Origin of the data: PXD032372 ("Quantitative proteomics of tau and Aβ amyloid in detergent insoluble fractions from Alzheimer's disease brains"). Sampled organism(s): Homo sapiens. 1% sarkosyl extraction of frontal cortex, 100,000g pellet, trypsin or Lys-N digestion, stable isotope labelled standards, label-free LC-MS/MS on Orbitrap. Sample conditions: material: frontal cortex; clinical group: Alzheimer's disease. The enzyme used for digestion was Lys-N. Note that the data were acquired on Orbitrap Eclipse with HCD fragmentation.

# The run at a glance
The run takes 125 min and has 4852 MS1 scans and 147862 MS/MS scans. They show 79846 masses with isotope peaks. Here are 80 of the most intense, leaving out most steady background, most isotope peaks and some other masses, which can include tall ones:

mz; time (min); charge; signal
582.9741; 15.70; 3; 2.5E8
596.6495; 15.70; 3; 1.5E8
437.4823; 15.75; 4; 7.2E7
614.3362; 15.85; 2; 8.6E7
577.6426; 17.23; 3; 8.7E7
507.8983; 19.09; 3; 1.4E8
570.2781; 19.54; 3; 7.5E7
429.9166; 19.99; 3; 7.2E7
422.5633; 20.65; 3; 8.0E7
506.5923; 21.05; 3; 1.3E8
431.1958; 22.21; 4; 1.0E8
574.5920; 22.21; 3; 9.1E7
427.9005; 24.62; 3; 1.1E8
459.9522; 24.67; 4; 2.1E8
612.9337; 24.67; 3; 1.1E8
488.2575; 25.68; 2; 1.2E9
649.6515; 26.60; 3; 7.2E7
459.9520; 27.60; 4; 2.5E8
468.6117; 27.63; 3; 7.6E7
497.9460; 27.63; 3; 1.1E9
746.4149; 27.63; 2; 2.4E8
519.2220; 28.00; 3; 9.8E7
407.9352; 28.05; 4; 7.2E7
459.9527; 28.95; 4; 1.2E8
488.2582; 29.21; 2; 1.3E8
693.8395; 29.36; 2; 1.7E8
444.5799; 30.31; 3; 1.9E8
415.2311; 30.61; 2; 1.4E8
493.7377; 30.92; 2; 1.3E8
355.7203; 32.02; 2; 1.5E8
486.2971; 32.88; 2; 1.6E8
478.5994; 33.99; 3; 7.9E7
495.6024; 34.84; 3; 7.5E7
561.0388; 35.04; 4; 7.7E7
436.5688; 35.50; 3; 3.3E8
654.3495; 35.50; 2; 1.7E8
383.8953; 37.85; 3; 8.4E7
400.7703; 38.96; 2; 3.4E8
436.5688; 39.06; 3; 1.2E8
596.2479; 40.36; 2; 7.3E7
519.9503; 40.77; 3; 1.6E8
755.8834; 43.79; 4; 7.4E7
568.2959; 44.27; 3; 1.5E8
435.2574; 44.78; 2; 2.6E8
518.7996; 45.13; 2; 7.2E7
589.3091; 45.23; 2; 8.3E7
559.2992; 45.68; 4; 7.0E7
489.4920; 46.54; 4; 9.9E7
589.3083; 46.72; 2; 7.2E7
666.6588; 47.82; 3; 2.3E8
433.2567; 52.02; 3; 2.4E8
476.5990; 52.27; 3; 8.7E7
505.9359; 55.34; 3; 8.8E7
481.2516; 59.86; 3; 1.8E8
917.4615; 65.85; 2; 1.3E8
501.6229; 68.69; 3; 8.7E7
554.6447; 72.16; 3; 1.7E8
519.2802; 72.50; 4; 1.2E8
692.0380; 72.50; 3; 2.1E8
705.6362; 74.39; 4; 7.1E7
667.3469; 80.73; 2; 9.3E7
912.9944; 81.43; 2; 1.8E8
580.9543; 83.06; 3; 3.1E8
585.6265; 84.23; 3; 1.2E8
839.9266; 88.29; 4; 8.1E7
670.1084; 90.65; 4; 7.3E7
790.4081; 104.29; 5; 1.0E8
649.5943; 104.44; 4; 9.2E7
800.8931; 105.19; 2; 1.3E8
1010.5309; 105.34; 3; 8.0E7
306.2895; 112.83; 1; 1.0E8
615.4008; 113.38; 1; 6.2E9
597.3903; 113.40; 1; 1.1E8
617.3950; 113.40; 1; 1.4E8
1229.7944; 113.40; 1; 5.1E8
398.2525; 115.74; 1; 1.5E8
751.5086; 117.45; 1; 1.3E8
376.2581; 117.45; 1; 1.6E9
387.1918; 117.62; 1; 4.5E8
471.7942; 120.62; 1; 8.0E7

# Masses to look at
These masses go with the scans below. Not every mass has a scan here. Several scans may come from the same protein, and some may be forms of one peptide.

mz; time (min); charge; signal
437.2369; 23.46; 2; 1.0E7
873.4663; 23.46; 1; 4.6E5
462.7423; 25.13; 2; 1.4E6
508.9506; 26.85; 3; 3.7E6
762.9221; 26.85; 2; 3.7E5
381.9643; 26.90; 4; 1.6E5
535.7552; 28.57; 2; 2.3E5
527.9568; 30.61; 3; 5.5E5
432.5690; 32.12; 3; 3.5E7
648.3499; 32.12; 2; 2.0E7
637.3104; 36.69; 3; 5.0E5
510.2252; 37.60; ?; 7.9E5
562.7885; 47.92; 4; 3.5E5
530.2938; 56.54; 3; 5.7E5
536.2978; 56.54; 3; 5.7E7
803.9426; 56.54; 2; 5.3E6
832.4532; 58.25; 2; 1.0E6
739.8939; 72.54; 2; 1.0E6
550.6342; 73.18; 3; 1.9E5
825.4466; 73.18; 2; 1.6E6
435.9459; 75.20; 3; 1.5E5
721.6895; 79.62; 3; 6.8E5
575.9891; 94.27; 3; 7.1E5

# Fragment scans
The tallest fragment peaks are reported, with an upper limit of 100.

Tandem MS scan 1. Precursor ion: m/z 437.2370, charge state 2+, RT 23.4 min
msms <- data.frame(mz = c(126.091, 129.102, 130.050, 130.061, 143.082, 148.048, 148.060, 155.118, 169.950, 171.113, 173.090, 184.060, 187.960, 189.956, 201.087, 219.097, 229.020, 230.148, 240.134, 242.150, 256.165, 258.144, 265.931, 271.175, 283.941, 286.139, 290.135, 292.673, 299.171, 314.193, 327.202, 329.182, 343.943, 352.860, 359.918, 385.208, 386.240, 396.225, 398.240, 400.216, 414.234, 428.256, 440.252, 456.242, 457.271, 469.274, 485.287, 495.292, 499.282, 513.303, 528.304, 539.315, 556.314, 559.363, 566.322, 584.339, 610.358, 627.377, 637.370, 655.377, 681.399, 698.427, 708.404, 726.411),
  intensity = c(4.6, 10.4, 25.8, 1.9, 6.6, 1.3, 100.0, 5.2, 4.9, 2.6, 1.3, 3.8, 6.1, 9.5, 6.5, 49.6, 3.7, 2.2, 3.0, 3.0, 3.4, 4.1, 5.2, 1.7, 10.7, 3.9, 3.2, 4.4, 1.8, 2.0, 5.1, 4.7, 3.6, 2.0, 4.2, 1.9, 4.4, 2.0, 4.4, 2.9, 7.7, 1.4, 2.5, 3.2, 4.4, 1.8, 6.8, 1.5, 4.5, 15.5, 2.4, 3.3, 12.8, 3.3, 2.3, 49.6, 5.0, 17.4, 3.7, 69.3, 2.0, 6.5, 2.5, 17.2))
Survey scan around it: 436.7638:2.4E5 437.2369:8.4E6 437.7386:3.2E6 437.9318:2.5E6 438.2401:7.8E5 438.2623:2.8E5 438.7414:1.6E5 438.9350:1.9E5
Peak assignments:
| m/z | ion |
|---|---|
| 148.060 | y1 |
| 219.097 | y2 |
| 290.135 | y3 |
| 258.144 | b2 |
| 414.234 | b4 |
| 513.303 | b5 |
| 584.339 | b6 |
| 292.673 | b6 2+ |
| 655.377 | b7 |
| 726.411 | b8 |
| 130.050 | y1-H2O |
| 201.087 | y2-H2O |
| 240.134 | b2-H2O |
| 396.225 | b4-H2O |
| 495.292 | b5-H2O |
| 637.370 | b7-H2O |
| 708.404 | b8-H2O |
| 230.148 | a2 |
| 386.240 | a4 |
| 627.377 | a7 |
| 143.082 | int. AA |
| 171.113 | int. VA |
| 242.150 | int. VAA |
| 256.165 | int. GVV |
| 286.139 | int. EGV |
| 327.202 | int. GVVA |
| 385.208 | int. EGVV |
Interpretation: KEGVVAAAE, secure, 99%

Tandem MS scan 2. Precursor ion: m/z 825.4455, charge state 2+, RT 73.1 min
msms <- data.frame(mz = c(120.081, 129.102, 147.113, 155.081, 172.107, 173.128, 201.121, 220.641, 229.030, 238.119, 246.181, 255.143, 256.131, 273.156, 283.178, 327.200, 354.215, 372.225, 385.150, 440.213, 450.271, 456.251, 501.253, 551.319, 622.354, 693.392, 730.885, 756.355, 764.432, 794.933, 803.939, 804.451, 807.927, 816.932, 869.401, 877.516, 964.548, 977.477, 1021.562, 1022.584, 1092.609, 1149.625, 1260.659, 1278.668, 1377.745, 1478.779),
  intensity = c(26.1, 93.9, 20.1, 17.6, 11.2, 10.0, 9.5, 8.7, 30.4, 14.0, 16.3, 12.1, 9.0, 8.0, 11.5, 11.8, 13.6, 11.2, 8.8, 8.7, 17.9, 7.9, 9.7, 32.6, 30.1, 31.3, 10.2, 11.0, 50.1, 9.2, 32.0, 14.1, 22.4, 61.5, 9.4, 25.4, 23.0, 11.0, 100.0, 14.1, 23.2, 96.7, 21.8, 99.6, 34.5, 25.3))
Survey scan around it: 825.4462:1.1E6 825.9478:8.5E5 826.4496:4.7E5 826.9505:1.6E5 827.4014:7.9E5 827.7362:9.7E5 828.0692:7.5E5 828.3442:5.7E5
Peak assignments:
| m/z | ion |
|---|---|
| 147.113 | y1 |
| 246.181 | y2 |
| 450.271 | y4 |
| 551.319 | y5 |
| 622.354 | y6 |
| 693.392 | y7 |
| 764.432 | y8 |
| 877.516 | y9 |
| 964.548 | y10 |
| 1021.562 | y11 |
| 1092.609 | y12 |
| 1149.625 | y13 |
| 1278.668 | y14 |
| 1377.745 | y15 |
| 1478.779 | y16 |
| 172.107 | b1 |
| 273.156 | b2 |
| 372.225 | b3 |
| 129.102 | y1-H2O |
| 1260.659 | y14-H2O |
| 730.885 | y16-H2O 2+ |
| 255.143 | b2-H2O |
| 256.131 | b2-NH3 |
| 354.215 | b3-H2O |
| 756.355 | b8-NH3 |
| 816.932 | precursor-NH3 2+ |
| 173.128 | int. TV-CO |
| 201.121 | int. TV |
| 327.200 | int. IAAA |
| 120.081 | imm F |
Interpretation: [+43.0058]-KTVEGAGSIAAATGFVK, probable, 85%

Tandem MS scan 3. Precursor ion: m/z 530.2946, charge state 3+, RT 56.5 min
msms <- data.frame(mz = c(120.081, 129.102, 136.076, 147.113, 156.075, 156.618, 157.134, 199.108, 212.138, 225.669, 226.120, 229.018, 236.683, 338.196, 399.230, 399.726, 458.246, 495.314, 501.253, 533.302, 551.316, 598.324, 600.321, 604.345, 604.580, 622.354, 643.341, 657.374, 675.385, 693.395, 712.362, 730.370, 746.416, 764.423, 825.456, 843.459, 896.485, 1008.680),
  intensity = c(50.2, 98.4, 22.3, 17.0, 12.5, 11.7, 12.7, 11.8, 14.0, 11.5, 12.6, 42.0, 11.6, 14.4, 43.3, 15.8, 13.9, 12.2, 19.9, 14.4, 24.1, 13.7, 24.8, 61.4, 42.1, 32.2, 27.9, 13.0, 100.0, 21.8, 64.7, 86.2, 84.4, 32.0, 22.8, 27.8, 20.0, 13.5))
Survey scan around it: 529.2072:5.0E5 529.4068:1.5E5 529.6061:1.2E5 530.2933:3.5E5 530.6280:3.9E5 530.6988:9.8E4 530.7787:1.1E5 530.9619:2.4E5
Peak assignments: no ion series assigned
Interpretation: unassigned

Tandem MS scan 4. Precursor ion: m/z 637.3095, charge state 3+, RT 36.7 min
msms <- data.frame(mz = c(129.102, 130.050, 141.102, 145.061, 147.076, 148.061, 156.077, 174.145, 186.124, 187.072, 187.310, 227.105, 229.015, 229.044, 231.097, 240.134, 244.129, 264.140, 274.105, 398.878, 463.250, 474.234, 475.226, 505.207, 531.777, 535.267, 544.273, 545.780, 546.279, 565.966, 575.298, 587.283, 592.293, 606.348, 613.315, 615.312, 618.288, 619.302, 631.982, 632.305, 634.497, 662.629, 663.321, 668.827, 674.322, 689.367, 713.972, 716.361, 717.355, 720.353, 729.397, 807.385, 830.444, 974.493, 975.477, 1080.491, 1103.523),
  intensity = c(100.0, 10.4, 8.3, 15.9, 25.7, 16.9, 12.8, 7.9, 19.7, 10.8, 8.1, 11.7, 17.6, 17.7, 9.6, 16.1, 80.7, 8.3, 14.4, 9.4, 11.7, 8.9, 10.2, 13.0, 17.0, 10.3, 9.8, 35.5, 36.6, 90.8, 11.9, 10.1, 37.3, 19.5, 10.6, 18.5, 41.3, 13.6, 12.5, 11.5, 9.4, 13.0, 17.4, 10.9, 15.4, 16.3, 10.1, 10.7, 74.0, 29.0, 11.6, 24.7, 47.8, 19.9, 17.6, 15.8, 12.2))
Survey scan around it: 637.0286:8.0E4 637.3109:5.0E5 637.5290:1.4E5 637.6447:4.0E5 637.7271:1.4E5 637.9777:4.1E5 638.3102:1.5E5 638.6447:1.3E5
Peak assignments:
| m/z | ion |
|---|---|
| 535.267 | y5 |
| 592.293 | y6 |
| 663.321 | y7 |
| 720.353 | y8 |
| 807.385 | y9 |
| 1080.491 | y12 |
| 244.129 | b2 |
| 505.207 | b4 |
| 618.288 | b5 |
| 717.355 | b6 |
| 830.444 | b7 |
| 974.493 | b9 |
| 1103.523 | b10 |
| 227.105 | b2-NH3 |
| 587.283 | b11-NH3 2+ |
| 689.367 | a6 |
| 274.105 | int. SGE |
| 474.234 | int. TC[+57.0215]IV |
Interpretation: KDTC[+57.0215]IVISGESGAGKTEAS, secure, 99%

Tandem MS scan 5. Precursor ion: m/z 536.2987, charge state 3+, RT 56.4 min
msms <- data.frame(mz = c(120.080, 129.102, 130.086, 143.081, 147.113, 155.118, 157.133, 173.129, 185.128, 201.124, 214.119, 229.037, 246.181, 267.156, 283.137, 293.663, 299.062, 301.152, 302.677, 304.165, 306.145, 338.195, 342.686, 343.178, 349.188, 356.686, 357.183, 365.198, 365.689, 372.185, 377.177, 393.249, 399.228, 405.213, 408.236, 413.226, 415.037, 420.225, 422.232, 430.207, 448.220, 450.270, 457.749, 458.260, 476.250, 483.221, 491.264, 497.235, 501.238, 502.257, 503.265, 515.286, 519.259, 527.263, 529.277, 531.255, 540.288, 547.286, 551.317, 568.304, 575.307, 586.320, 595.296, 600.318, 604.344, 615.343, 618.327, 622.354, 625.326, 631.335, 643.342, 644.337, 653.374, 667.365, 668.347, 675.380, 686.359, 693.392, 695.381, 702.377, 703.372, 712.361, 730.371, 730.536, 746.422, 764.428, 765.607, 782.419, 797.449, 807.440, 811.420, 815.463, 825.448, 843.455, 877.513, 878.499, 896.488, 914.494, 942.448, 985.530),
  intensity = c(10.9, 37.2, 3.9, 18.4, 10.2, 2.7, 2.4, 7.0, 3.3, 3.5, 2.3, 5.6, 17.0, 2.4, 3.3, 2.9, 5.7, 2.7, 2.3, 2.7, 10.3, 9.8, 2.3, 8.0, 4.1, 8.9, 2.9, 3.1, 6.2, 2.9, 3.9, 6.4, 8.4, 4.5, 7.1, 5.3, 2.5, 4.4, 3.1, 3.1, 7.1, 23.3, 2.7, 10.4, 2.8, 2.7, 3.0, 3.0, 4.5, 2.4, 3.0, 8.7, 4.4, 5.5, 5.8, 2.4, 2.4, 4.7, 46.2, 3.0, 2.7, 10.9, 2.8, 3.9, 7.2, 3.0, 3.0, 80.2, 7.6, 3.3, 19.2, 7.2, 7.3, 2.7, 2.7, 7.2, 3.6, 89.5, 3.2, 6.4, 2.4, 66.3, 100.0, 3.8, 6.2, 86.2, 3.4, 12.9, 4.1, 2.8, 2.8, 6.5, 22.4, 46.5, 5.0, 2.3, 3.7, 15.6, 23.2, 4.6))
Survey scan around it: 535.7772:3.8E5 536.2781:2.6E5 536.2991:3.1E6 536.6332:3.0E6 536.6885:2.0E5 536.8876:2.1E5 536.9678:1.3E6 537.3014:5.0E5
Compared with scan 2, the neutral mass is about 43.00 Da lighter. Shared peaks include that scan's y1, y2, y4, y5, y6, y7, y8 and y9.
Peak assignments:
| m/z | ion |
|---|---|
| 147.113 | y1 |
| 246.181 | y2 |
| 393.249 | y3 |
| 450.270 | y4 |
| 551.317 | y5 |
| 622.354 | y6 |
| 693.392 | y7 |
| 764.428 | y8 |
| 877.513 | y9 |
| 458.260 | b4 |
| 515.286 | b5 |
| 586.320 | b6 |
| 293.663 | b6 2+ |
| 643.342 | b7 |
| 730.371 | b8 |
| 365.689 | b8 2+ |
| 843.455 | b9 |
| 422.232 | b9 2+ |
| 914.494 | b10 |
| 457.749 | b10 2+ |
| 985.530 | b11 |
| 129.102 | y1-H2O |
| 130.086 | y1-NH3 |
| 267.156 | y5-H2O 2+ |
| 604.344 | y6-H2O |
| 302.677 | y6-H2O 2+ |
| 675.380 | y7-H2O |
| 338.195 | y7-H2O 2+ |
| 746.422 | y8-H2O |
| 568.304 | b6-H2O |
| 625.326 | b7-H2O |
| 712.361 | b8-H2O |
| 356.686 | b8-H2O 2+ |
| 825.448 | b9-H2O |
| 413.226 | b9-H2O 2+ |
| 896.488 | b10-H2O |
| 615.343 | a7 |
| 702.377 | a8 |
| 815.463 | a9 |
| 143.081 | int. AA |
| 157.133 | int. IA-CO |
| 173.129 | int. TV-CO |
| 185.128 | int. IA |
| 201.124 | int. TV |
| 214.119 | int. AAA |
| 301.152 | int. AATG |
| 304.165 | int. GFV |
| 306.145 | int. TGF |
| 405.213 | int. TGFV |
| 120.080 | imm F |
Interpretation: KTVEGAGSIAAATGFVK, secure, 99%

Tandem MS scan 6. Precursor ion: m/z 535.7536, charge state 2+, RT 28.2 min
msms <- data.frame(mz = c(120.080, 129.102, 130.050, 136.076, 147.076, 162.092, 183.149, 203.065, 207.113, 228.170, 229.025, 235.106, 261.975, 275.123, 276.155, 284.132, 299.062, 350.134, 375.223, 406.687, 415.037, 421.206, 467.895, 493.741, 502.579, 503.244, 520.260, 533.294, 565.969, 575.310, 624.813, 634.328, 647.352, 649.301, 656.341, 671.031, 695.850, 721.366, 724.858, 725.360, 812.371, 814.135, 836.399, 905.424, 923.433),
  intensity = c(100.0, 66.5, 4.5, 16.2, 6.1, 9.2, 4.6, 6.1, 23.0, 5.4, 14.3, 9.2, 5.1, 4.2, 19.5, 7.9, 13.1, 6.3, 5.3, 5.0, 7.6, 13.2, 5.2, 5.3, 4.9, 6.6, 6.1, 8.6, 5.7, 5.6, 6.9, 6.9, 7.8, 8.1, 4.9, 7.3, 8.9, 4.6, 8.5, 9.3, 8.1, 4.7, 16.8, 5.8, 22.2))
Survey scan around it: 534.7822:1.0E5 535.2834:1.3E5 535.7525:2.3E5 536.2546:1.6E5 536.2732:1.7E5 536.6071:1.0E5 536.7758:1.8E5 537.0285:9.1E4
Peak assignments: no ion series assigned
Interpretation: no reliable match

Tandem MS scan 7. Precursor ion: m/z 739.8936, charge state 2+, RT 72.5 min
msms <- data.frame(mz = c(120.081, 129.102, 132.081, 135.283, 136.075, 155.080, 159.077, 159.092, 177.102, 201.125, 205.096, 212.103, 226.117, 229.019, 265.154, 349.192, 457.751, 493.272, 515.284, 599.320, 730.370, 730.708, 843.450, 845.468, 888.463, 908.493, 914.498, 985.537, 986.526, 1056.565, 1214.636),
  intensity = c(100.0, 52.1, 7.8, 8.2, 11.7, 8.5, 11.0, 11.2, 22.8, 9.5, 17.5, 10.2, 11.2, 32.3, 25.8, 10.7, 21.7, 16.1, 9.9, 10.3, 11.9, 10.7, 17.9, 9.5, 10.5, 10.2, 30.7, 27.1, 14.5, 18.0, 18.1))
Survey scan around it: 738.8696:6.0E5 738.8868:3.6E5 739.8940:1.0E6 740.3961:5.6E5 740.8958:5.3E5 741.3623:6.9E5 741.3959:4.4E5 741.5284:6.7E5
Against scan 5, this peptide measures about 128.10 Da lighter. Shared peaks include that scan's b5, b8, b9, b10, b10 2+ and b11. Shifted by that mass: that scan's y3 to 265.154 (y2 here).
Peak assignments:
| m/z | ion |
|---|---|
| 265.154 | y2 |
| 515.284 | b5 |
| 730.370 | b8 |
| 843.450 | b9 |
| 914.498 | b10 |
| 457.751 | b10 2+ |
| 985.537 | b11 |
| 493.272 | b11 2+ |
| 1056.565 | b12 |
| 1214.636 | b14 |
| 599.320 | b14-NH3 2+ |
| 159.077 | int. TG |
| 177.102 | int. GF-CO |
| 201.125 | int. TV |
| 205.096 | int. GF |
| 120.081 | imm F |
Interpretation: KTVEGAGSIAAATGFV, probable, 90%

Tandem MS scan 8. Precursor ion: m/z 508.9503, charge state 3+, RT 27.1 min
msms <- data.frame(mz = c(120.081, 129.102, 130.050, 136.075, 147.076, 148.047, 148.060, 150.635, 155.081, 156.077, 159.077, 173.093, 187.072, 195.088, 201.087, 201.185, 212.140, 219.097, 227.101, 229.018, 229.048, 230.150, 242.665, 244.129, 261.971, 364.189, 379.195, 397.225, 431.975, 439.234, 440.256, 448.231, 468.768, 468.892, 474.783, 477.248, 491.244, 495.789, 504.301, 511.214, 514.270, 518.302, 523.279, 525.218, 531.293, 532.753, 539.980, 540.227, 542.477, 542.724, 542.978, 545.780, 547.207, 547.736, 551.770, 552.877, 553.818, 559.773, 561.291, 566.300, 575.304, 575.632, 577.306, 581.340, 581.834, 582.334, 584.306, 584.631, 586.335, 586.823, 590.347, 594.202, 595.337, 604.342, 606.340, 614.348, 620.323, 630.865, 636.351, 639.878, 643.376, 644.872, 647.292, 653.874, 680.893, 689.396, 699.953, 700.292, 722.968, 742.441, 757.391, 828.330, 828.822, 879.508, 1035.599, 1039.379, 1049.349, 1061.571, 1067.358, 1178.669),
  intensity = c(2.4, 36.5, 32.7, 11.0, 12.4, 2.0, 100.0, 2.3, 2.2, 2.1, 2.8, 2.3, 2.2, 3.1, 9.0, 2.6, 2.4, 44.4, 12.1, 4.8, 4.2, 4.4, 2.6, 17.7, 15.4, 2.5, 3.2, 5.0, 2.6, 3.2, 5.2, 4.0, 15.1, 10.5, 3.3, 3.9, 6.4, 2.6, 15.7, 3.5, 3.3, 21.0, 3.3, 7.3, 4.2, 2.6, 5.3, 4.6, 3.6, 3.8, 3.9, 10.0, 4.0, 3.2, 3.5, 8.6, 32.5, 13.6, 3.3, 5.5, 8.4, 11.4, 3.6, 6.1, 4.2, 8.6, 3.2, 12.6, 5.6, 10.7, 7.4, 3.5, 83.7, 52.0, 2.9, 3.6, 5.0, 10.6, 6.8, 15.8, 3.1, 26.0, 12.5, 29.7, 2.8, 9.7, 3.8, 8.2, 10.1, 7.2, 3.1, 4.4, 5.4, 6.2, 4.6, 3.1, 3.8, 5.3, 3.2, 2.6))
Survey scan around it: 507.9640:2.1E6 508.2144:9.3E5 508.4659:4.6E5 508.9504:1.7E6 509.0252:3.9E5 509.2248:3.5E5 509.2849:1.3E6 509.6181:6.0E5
Peak assignments:
| m/z | ion |
|---|---|
| 148.060 | y1 |
| 219.097 | y2 |
| 584.306 | y12 2+ |
| 230.150 | b2 |
| 643.376 | b6 |
| 742.441 | b7 |
| 879.508 | b8 |
| 440.256 | b8 2+ |
| 468.768 | b9 2+ |
| 1035.599 | b10 |
| 518.302 | b10 2+ |
| 553.818 | b11 2+ |
| 604.342 | b12 2+ |
| 653.874 | b13 2+ |
| 689.396 | b14 2+ |
| 130.050 | y1-H2O |
| 201.087 | y2-H2O |
| 575.304 | y12-H2O 2+ |
| 212.140 | b2-H2O |
| 595.337 | b12-H2O 2+ |
| 644.872 | b13-H2O 2+ |
| 155.081 | int. AT-H2O |
| 159.077 | int. EG-CO |
| 173.093 | int. AT |
| 187.072 | int. EG |
| 195.088 | int. HG |
Interpretation: KTKEGVVHGVATVAE, secure, 99%

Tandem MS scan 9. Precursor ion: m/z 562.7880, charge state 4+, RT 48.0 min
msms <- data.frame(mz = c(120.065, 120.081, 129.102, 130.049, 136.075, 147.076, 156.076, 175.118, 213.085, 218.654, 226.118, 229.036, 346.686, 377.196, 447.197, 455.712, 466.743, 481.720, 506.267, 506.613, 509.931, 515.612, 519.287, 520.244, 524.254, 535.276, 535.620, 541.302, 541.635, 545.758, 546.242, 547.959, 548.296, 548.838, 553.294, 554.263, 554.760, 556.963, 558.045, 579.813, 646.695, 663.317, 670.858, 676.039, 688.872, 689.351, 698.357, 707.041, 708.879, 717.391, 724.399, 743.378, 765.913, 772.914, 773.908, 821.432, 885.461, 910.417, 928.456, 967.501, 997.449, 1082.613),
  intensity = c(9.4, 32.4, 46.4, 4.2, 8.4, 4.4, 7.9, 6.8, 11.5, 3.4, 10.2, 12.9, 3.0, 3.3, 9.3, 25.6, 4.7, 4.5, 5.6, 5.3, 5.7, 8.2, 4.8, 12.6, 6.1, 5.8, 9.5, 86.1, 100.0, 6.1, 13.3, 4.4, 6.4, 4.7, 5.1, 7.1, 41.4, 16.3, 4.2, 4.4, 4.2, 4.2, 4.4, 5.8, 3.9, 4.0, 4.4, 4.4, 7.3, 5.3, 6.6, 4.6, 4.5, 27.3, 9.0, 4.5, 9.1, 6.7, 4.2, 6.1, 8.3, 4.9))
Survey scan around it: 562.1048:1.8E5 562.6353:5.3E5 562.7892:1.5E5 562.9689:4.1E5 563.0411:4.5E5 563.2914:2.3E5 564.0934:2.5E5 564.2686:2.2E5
Peak assignments:
| m/z | ion |
|---|---|
| 120.065 | y1 |
| 129.102 | b2 2+ |
| 466.743 | b8 2+ |
| 708.879 | b12 2+ |
| 772.914 | b13 2+ |
| 515.612 | b13 3+ |
| 821.432 | b14 2+ |
| 547.959 | b14 3+ |
| 885.461 | b15 2+ |
| 120.081 | imm F |
| 548.296 | b14 3+ 13C |
Interpretation: KKC[+57.0215]TVSVETRLNQPQPDFT, probable, 90%

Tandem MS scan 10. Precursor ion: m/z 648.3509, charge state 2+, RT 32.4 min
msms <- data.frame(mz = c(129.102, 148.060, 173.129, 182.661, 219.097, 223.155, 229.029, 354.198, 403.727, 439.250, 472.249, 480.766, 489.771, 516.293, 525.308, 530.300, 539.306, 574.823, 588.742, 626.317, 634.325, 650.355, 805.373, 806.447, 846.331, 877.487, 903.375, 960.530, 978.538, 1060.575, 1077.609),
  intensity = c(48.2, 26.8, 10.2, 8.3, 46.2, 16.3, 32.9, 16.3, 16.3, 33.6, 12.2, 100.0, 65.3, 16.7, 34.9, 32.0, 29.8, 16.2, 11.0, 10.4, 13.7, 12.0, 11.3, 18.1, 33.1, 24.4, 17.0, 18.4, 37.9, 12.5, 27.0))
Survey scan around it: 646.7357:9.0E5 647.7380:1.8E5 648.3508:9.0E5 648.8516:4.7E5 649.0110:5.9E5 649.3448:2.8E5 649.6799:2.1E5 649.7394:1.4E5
Relative to scan 8, this peptide measures about 229.14 Da lighter. Shared peaks include that scan's y1 and y2. Moved by the same mass, divided by the ion's charge: that scan's b8 to 650.355 (b6 here), b9 2+ to 354.198 (b7 2+ here), b10 to 806.447 (b8 here), b10 2+ to 403.727 (b8 2+ here), b11 2+ to 439.250 (b9 2+ here).
Peak assignments:
| m/z | ion |
|---|---|
| 148.060 | y1 |
| 219.097 | y2 |
| 650.355 | b6 |
| 354.198 | b7 2+ |
| 806.447 | b8 |
| 403.727 | b8 2+ |
| 877.487 | b9 |
| 439.250 | b9 2+ |
| 978.538 | b10 |
| 489.771 | b10 2+ |
| 1077.609 | b11 |
| 539.306 | b11 2+ |
| 574.823 | b12 2+ |
| 472.249 | y5-H2O |
| 960.530 | b10-H2O |
| 480.766 | b10-H2O 2+ |
| 1060.575 | b11-NH3 |
| 530.300 | b11-H2O 2+ |
Interpretation: KEGVVHGVATVAE, secure, 99%

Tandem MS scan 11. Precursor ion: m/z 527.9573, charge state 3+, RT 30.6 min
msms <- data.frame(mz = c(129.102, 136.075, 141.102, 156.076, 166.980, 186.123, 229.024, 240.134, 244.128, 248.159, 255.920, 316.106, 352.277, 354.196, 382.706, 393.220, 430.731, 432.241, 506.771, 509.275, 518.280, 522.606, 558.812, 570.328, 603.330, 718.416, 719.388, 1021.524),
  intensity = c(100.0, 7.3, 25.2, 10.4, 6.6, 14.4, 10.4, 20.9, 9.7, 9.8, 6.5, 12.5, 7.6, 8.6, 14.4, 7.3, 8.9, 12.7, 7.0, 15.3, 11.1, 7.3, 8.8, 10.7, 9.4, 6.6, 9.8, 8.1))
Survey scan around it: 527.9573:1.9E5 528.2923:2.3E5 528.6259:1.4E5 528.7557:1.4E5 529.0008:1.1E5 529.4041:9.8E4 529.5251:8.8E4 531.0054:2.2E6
Peak assignments:
| m/z | ion |
|---|---|
| 248.159 | y2 |
| 719.388 | y7 |
| 506.771 | y10 2+ |
| 186.123 | b1 |
| 570.328 | b5 |
| 354.196 | b6 2+ |
| 382.706 | b7 2+ |
| 432.241 | b8 2+ |
| 518.280 | b10 2+ |
| 603.330 | b12 2+ |
| 509.275 | b10-H2O 2+ |
| 558.812 | b11-H2O 2+ |
| 393.220 | int. GVVH |
Interpretation: [+57.0215]-KEGVVHGVATVAEKT, outside chance, 35% or KE[+57.0215]GVVHGVATVAEKT, outside chance, 20% or K[+57.0215]EGVVHGVATVAEKT, outside chance, 10%

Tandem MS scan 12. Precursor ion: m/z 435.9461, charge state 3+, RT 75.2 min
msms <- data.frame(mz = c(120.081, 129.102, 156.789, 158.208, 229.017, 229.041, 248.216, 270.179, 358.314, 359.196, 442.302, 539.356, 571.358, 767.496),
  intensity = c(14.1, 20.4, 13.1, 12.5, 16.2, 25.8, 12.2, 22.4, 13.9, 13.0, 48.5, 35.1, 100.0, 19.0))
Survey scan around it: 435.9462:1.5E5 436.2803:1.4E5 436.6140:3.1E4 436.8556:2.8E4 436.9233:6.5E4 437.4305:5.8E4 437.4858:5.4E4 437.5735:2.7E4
Peak assignments:
| m/z | ion |
|---|---|
| 571.358 | y5 |
| 442.302 | b4 |
| 539.356 | b5 |
| 270.179 | b5 2+ |
Interpretation: KSLIPPVPRISV, probable, 90%

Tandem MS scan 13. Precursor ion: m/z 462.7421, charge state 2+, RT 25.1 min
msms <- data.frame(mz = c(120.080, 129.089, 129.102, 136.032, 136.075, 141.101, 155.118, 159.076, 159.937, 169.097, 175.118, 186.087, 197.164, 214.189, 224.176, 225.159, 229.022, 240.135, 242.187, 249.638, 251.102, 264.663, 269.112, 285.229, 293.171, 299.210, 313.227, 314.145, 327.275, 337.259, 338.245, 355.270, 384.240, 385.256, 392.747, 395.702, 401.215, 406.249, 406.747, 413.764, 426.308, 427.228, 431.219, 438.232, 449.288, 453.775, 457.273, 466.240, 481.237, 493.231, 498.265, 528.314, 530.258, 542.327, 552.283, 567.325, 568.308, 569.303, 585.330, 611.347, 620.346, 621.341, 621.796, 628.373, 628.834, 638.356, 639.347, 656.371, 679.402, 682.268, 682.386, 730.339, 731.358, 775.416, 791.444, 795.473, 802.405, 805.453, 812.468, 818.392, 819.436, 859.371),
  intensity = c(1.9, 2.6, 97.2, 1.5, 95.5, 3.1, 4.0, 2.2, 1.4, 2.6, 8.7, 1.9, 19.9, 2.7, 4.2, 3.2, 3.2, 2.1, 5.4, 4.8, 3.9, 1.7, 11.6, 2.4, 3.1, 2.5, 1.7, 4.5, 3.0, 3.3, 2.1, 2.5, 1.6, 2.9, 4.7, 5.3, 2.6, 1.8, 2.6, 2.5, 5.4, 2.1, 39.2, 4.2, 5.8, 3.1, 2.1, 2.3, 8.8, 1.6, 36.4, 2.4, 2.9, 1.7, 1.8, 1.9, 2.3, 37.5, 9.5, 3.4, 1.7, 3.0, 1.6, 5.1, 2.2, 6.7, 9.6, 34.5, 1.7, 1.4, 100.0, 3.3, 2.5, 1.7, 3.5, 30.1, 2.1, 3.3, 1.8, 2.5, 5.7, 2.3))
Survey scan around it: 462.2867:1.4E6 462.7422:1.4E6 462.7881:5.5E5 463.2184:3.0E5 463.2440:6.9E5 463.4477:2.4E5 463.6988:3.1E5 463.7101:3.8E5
Peak assignments:
| m/z | ion |
|---|---|
| 269.112 | y2 |
| 457.273 | b4 |
| 528.314 | b5 |
| 264.663 | b5 2+ |
| 585.330 | b6 |
| 293.171 | b6 2+ |
| 656.371 | b7 |
| 819.436 | b8 |
| 251.102 | y2-H2O |
| 567.325 | b6-H2O |
| 568.308 | b6-NH3 |
| 638.356 | b7-H2O |
| 639.347 | b7-NH3 |
| 802.405 | b8-NH3 |
| 401.215 | b8-H2O 2+ |
| 628.373 | a7 |
| 791.444 | a8 |
| 314.145 | int. NAGA |
| 136.075 | imm Y |
Interpretation: KTLNAGAYS, favoured, 75% or KLTNAGAYS, outside chance, 10%
Apparently also in the isolation window: KIIAPPER, charge 2, m/z 462.29; its peaks: y1 175.118, b2 242.187, b3 355.270, b4 426.308, y4 498.265, y5 569.303, y6 682.386, y7 795.473

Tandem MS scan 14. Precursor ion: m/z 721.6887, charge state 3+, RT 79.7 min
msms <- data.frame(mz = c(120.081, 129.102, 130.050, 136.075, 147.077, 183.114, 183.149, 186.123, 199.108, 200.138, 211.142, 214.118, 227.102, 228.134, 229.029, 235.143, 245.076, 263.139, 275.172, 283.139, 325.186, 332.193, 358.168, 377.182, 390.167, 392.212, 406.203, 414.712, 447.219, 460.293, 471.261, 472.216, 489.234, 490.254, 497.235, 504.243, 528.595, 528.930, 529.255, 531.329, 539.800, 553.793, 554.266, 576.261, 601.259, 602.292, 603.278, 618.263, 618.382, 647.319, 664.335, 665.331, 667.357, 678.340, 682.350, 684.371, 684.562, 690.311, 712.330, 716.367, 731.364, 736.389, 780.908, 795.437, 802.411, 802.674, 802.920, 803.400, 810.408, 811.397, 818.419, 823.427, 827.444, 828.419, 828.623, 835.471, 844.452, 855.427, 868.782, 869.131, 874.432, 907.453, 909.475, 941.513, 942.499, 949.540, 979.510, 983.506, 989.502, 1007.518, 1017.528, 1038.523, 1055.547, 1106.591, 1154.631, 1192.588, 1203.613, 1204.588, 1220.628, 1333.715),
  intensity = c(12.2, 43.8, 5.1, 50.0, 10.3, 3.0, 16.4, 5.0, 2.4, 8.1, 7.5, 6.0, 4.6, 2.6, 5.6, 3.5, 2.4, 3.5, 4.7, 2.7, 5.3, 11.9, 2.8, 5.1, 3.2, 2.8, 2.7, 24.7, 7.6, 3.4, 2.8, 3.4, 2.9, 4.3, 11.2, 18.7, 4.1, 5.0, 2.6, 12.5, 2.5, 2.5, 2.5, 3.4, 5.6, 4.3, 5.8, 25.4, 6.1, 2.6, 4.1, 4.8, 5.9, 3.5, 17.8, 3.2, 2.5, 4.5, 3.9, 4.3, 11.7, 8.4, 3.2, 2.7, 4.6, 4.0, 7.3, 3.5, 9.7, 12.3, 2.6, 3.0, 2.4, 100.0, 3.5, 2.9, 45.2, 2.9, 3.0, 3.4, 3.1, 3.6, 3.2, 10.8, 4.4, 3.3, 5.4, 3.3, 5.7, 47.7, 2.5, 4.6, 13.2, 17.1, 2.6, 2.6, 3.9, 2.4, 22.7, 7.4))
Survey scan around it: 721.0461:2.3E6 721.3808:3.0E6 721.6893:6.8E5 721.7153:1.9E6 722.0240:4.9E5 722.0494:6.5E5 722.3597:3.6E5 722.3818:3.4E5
Peak assignments: no ion series assigned
Interpretation: unidentified

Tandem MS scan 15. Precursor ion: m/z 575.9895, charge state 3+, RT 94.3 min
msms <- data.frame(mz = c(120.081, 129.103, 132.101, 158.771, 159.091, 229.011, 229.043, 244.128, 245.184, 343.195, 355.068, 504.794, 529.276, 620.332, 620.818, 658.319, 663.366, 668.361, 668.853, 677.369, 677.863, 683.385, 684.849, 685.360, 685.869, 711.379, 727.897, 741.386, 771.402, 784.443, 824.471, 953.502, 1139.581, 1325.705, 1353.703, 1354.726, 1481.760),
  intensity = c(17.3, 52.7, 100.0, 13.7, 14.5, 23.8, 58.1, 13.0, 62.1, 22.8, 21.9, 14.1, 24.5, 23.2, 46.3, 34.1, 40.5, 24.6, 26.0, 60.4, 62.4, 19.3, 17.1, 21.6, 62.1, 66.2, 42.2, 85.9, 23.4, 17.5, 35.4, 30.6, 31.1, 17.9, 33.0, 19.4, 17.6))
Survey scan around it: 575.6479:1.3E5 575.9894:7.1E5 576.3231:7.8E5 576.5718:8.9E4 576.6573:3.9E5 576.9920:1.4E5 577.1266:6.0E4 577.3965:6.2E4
Peak assignments:
| m/z | ion |
|---|---|
| 132.101 | y1 |
| 245.184 | y2 |
| 244.128 | b2 |
| 343.195 | b3 |
| 529.276 | b4 |
| 658.319 | b5 |
| 771.402 | b6 |
| 620.818 | b10 2+ |
| 1353.703 | b11 |
| 677.369 | b11 2+ |
| 1481.760 | b12 |
| 741.386 | b12 2+ |
| 683.385 | y11-H2O 2+ |
| 668.361 | b11-H2O 2+ |
| 668.853 | b11-NH3 2+ |
| 711.379 | int. PRESLQ |
| 159.091 | imm W |
Interpretation: KDVWEIPRESLQLI, secure, 99%

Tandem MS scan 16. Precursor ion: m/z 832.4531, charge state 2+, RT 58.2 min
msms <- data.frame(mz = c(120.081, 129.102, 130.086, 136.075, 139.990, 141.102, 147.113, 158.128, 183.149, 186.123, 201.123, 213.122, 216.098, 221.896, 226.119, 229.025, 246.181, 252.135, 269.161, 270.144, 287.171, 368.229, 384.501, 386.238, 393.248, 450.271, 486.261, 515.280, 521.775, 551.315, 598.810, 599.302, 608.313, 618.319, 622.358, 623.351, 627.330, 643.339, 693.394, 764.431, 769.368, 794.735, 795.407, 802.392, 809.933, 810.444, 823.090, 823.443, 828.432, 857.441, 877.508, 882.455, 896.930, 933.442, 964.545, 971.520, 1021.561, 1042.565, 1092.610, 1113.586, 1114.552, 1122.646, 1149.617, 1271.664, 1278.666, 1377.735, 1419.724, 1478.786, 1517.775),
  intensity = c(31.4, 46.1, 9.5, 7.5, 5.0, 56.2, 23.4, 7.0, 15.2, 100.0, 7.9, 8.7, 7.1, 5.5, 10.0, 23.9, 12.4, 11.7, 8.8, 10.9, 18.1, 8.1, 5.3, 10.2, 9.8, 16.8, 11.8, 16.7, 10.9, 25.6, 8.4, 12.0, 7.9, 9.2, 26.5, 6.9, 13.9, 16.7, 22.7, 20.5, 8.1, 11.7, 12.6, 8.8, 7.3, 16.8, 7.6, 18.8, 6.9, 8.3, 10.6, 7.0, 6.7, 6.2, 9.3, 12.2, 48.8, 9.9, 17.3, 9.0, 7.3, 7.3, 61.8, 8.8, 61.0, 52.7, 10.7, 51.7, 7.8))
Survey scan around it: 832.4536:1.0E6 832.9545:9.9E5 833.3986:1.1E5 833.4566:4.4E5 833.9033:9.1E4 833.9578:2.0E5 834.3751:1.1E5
Against scan 5, this peptide measures about 57.02 Da heavier. Shared peaks include scan 5's y2, y3, y4, y5, y6, y7, y8 and y9. Moved by the same mass, divided by the ion's charge: scan 5's b4 to 515.280, b6 to 643.339, b10 to 971.520, b10 2+ to 486.261, b11 to 1042.565.
Peak assignments:
| m/z | ion |
|---|---|
| 147.113 | y1 |
| 246.181 | y2 |
| 393.248 | y3 |
| 450.271 | y4 |
| 551.315 | y5 |
| 622.358 | y6 |
| 693.394 | y7 |
| 764.431 | y8 |
| 877.508 | y9 |
| 964.545 | y10 |
| 1021.561 | y11 |
| 1092.610 | y12 |
| 1149.617 | y13 |
| 1278.666 | y14 |
| 1377.735 | y15 |
| 1478.786 | y16 |
| 186.123 | b1 |
| 287.171 | b2 |
| 386.238 | b3 |
| 515.280 | b4 |
| 643.339 | b6 |
| 971.520 | b10 |
| 486.261 | b10 2+ |
| 1042.565 | b11 |
| 521.775 | b11 2+ |
| 1113.586 | b12 |
| 1271.664 | b14 |
| 1517.775 | b16 |
| 129.102 | y1-H2O |
| 130.086 | y1-NH3 |
| 269.161 | b2-H2O |
| 270.144 | b2-NH3 |
| 368.229 | b3-H2O |
| 882.455 | b9-H2O |
| 598.810 | b13-H2O 2+ |
| 599.302 | b13-NH3 2+ |
| 627.330 | b14-H2O 2+ |
| 158.128 | a1 |
| 823.443 | precursor-H2O 2+ |
| 201.123 | int. TV |
| 216.098 | int. AGS |
| 120.081 | imm F |
Interpretation: [+57.0215]-KTVEGAGSIAAATGFVK, favoured, 80% or K[+57.0215]TVEGAGSIAAATGFVK, outside chance, 10%

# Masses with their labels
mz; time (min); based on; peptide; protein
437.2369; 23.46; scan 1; KEGVVAAAE; SNCA (or a close relative)
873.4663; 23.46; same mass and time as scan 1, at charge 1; KEGVVAAAE; SNCA (or a close relative)
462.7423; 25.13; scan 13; KTLNAGAYS (uncertain); PPT1, if the peptide is right
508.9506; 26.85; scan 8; KTKEGVVHGVATVAE; SNCA
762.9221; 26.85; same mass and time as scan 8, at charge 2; KTKEGVVHGVATVAE; SNCA
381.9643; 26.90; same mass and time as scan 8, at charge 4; KTKEGVVHGVATVAE; SNCA
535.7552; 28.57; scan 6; not assigned; -
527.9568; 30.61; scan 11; [+57.0215]-KEGVVHGVATVAEKT (only a guess); SNCA, if the peptide is right
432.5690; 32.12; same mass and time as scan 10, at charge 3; KEGVVHGVATVAE; SNCA
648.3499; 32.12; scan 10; KEGVVHGVATVAE; SNCA
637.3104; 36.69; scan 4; KDTC[+57.0215]IVISGESGAGKTEAS; MYO1D
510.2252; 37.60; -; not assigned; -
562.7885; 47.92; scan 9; KKC[+57.0215]TVSVETRLNQPQPDFT; MYO1D
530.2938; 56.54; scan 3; not assigned; -
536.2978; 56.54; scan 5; KTVEGAGSIAAATGFVK; SNCA
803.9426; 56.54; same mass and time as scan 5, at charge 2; KTVEGAGSIAAATGFVK; SNCA
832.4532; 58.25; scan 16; [+57.0215]-KTVEGAGSIAAATGFVK (site uncertain); SNCA
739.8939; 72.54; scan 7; KTVEGAGSIAAATGFV; SNCA
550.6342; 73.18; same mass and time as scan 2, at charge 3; [+43.0058]-KTVEGAGSIAAATGFVK; SNCA
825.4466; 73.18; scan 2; [+43.0058]-KTVEGAGSIAAATGFVK; SNCA
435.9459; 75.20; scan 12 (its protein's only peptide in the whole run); KSLIPPVPRISV; VXN (rests on one peptide)
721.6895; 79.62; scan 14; not assigned; -
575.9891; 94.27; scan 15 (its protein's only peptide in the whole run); KDVWEIPRESLQLI; FYN (rests on one peptide)

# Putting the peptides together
- Scans 1, 2, 5, 7, 8, 10 and 16: 5 peptides of Alpha-synuclein (SNCA, P37840). These scans cover residues 12-20, 43-57 and 80-96 of its 140 residues. 1 of the peptides could also come from a close relative. Scan 11 may belong here too.
- Scans 4 and 9: 2 peptides of Unconventional myosin-Id (MYO1D, O94832). These scans cover residues 94-112 and 975-993 of its 1006 residues.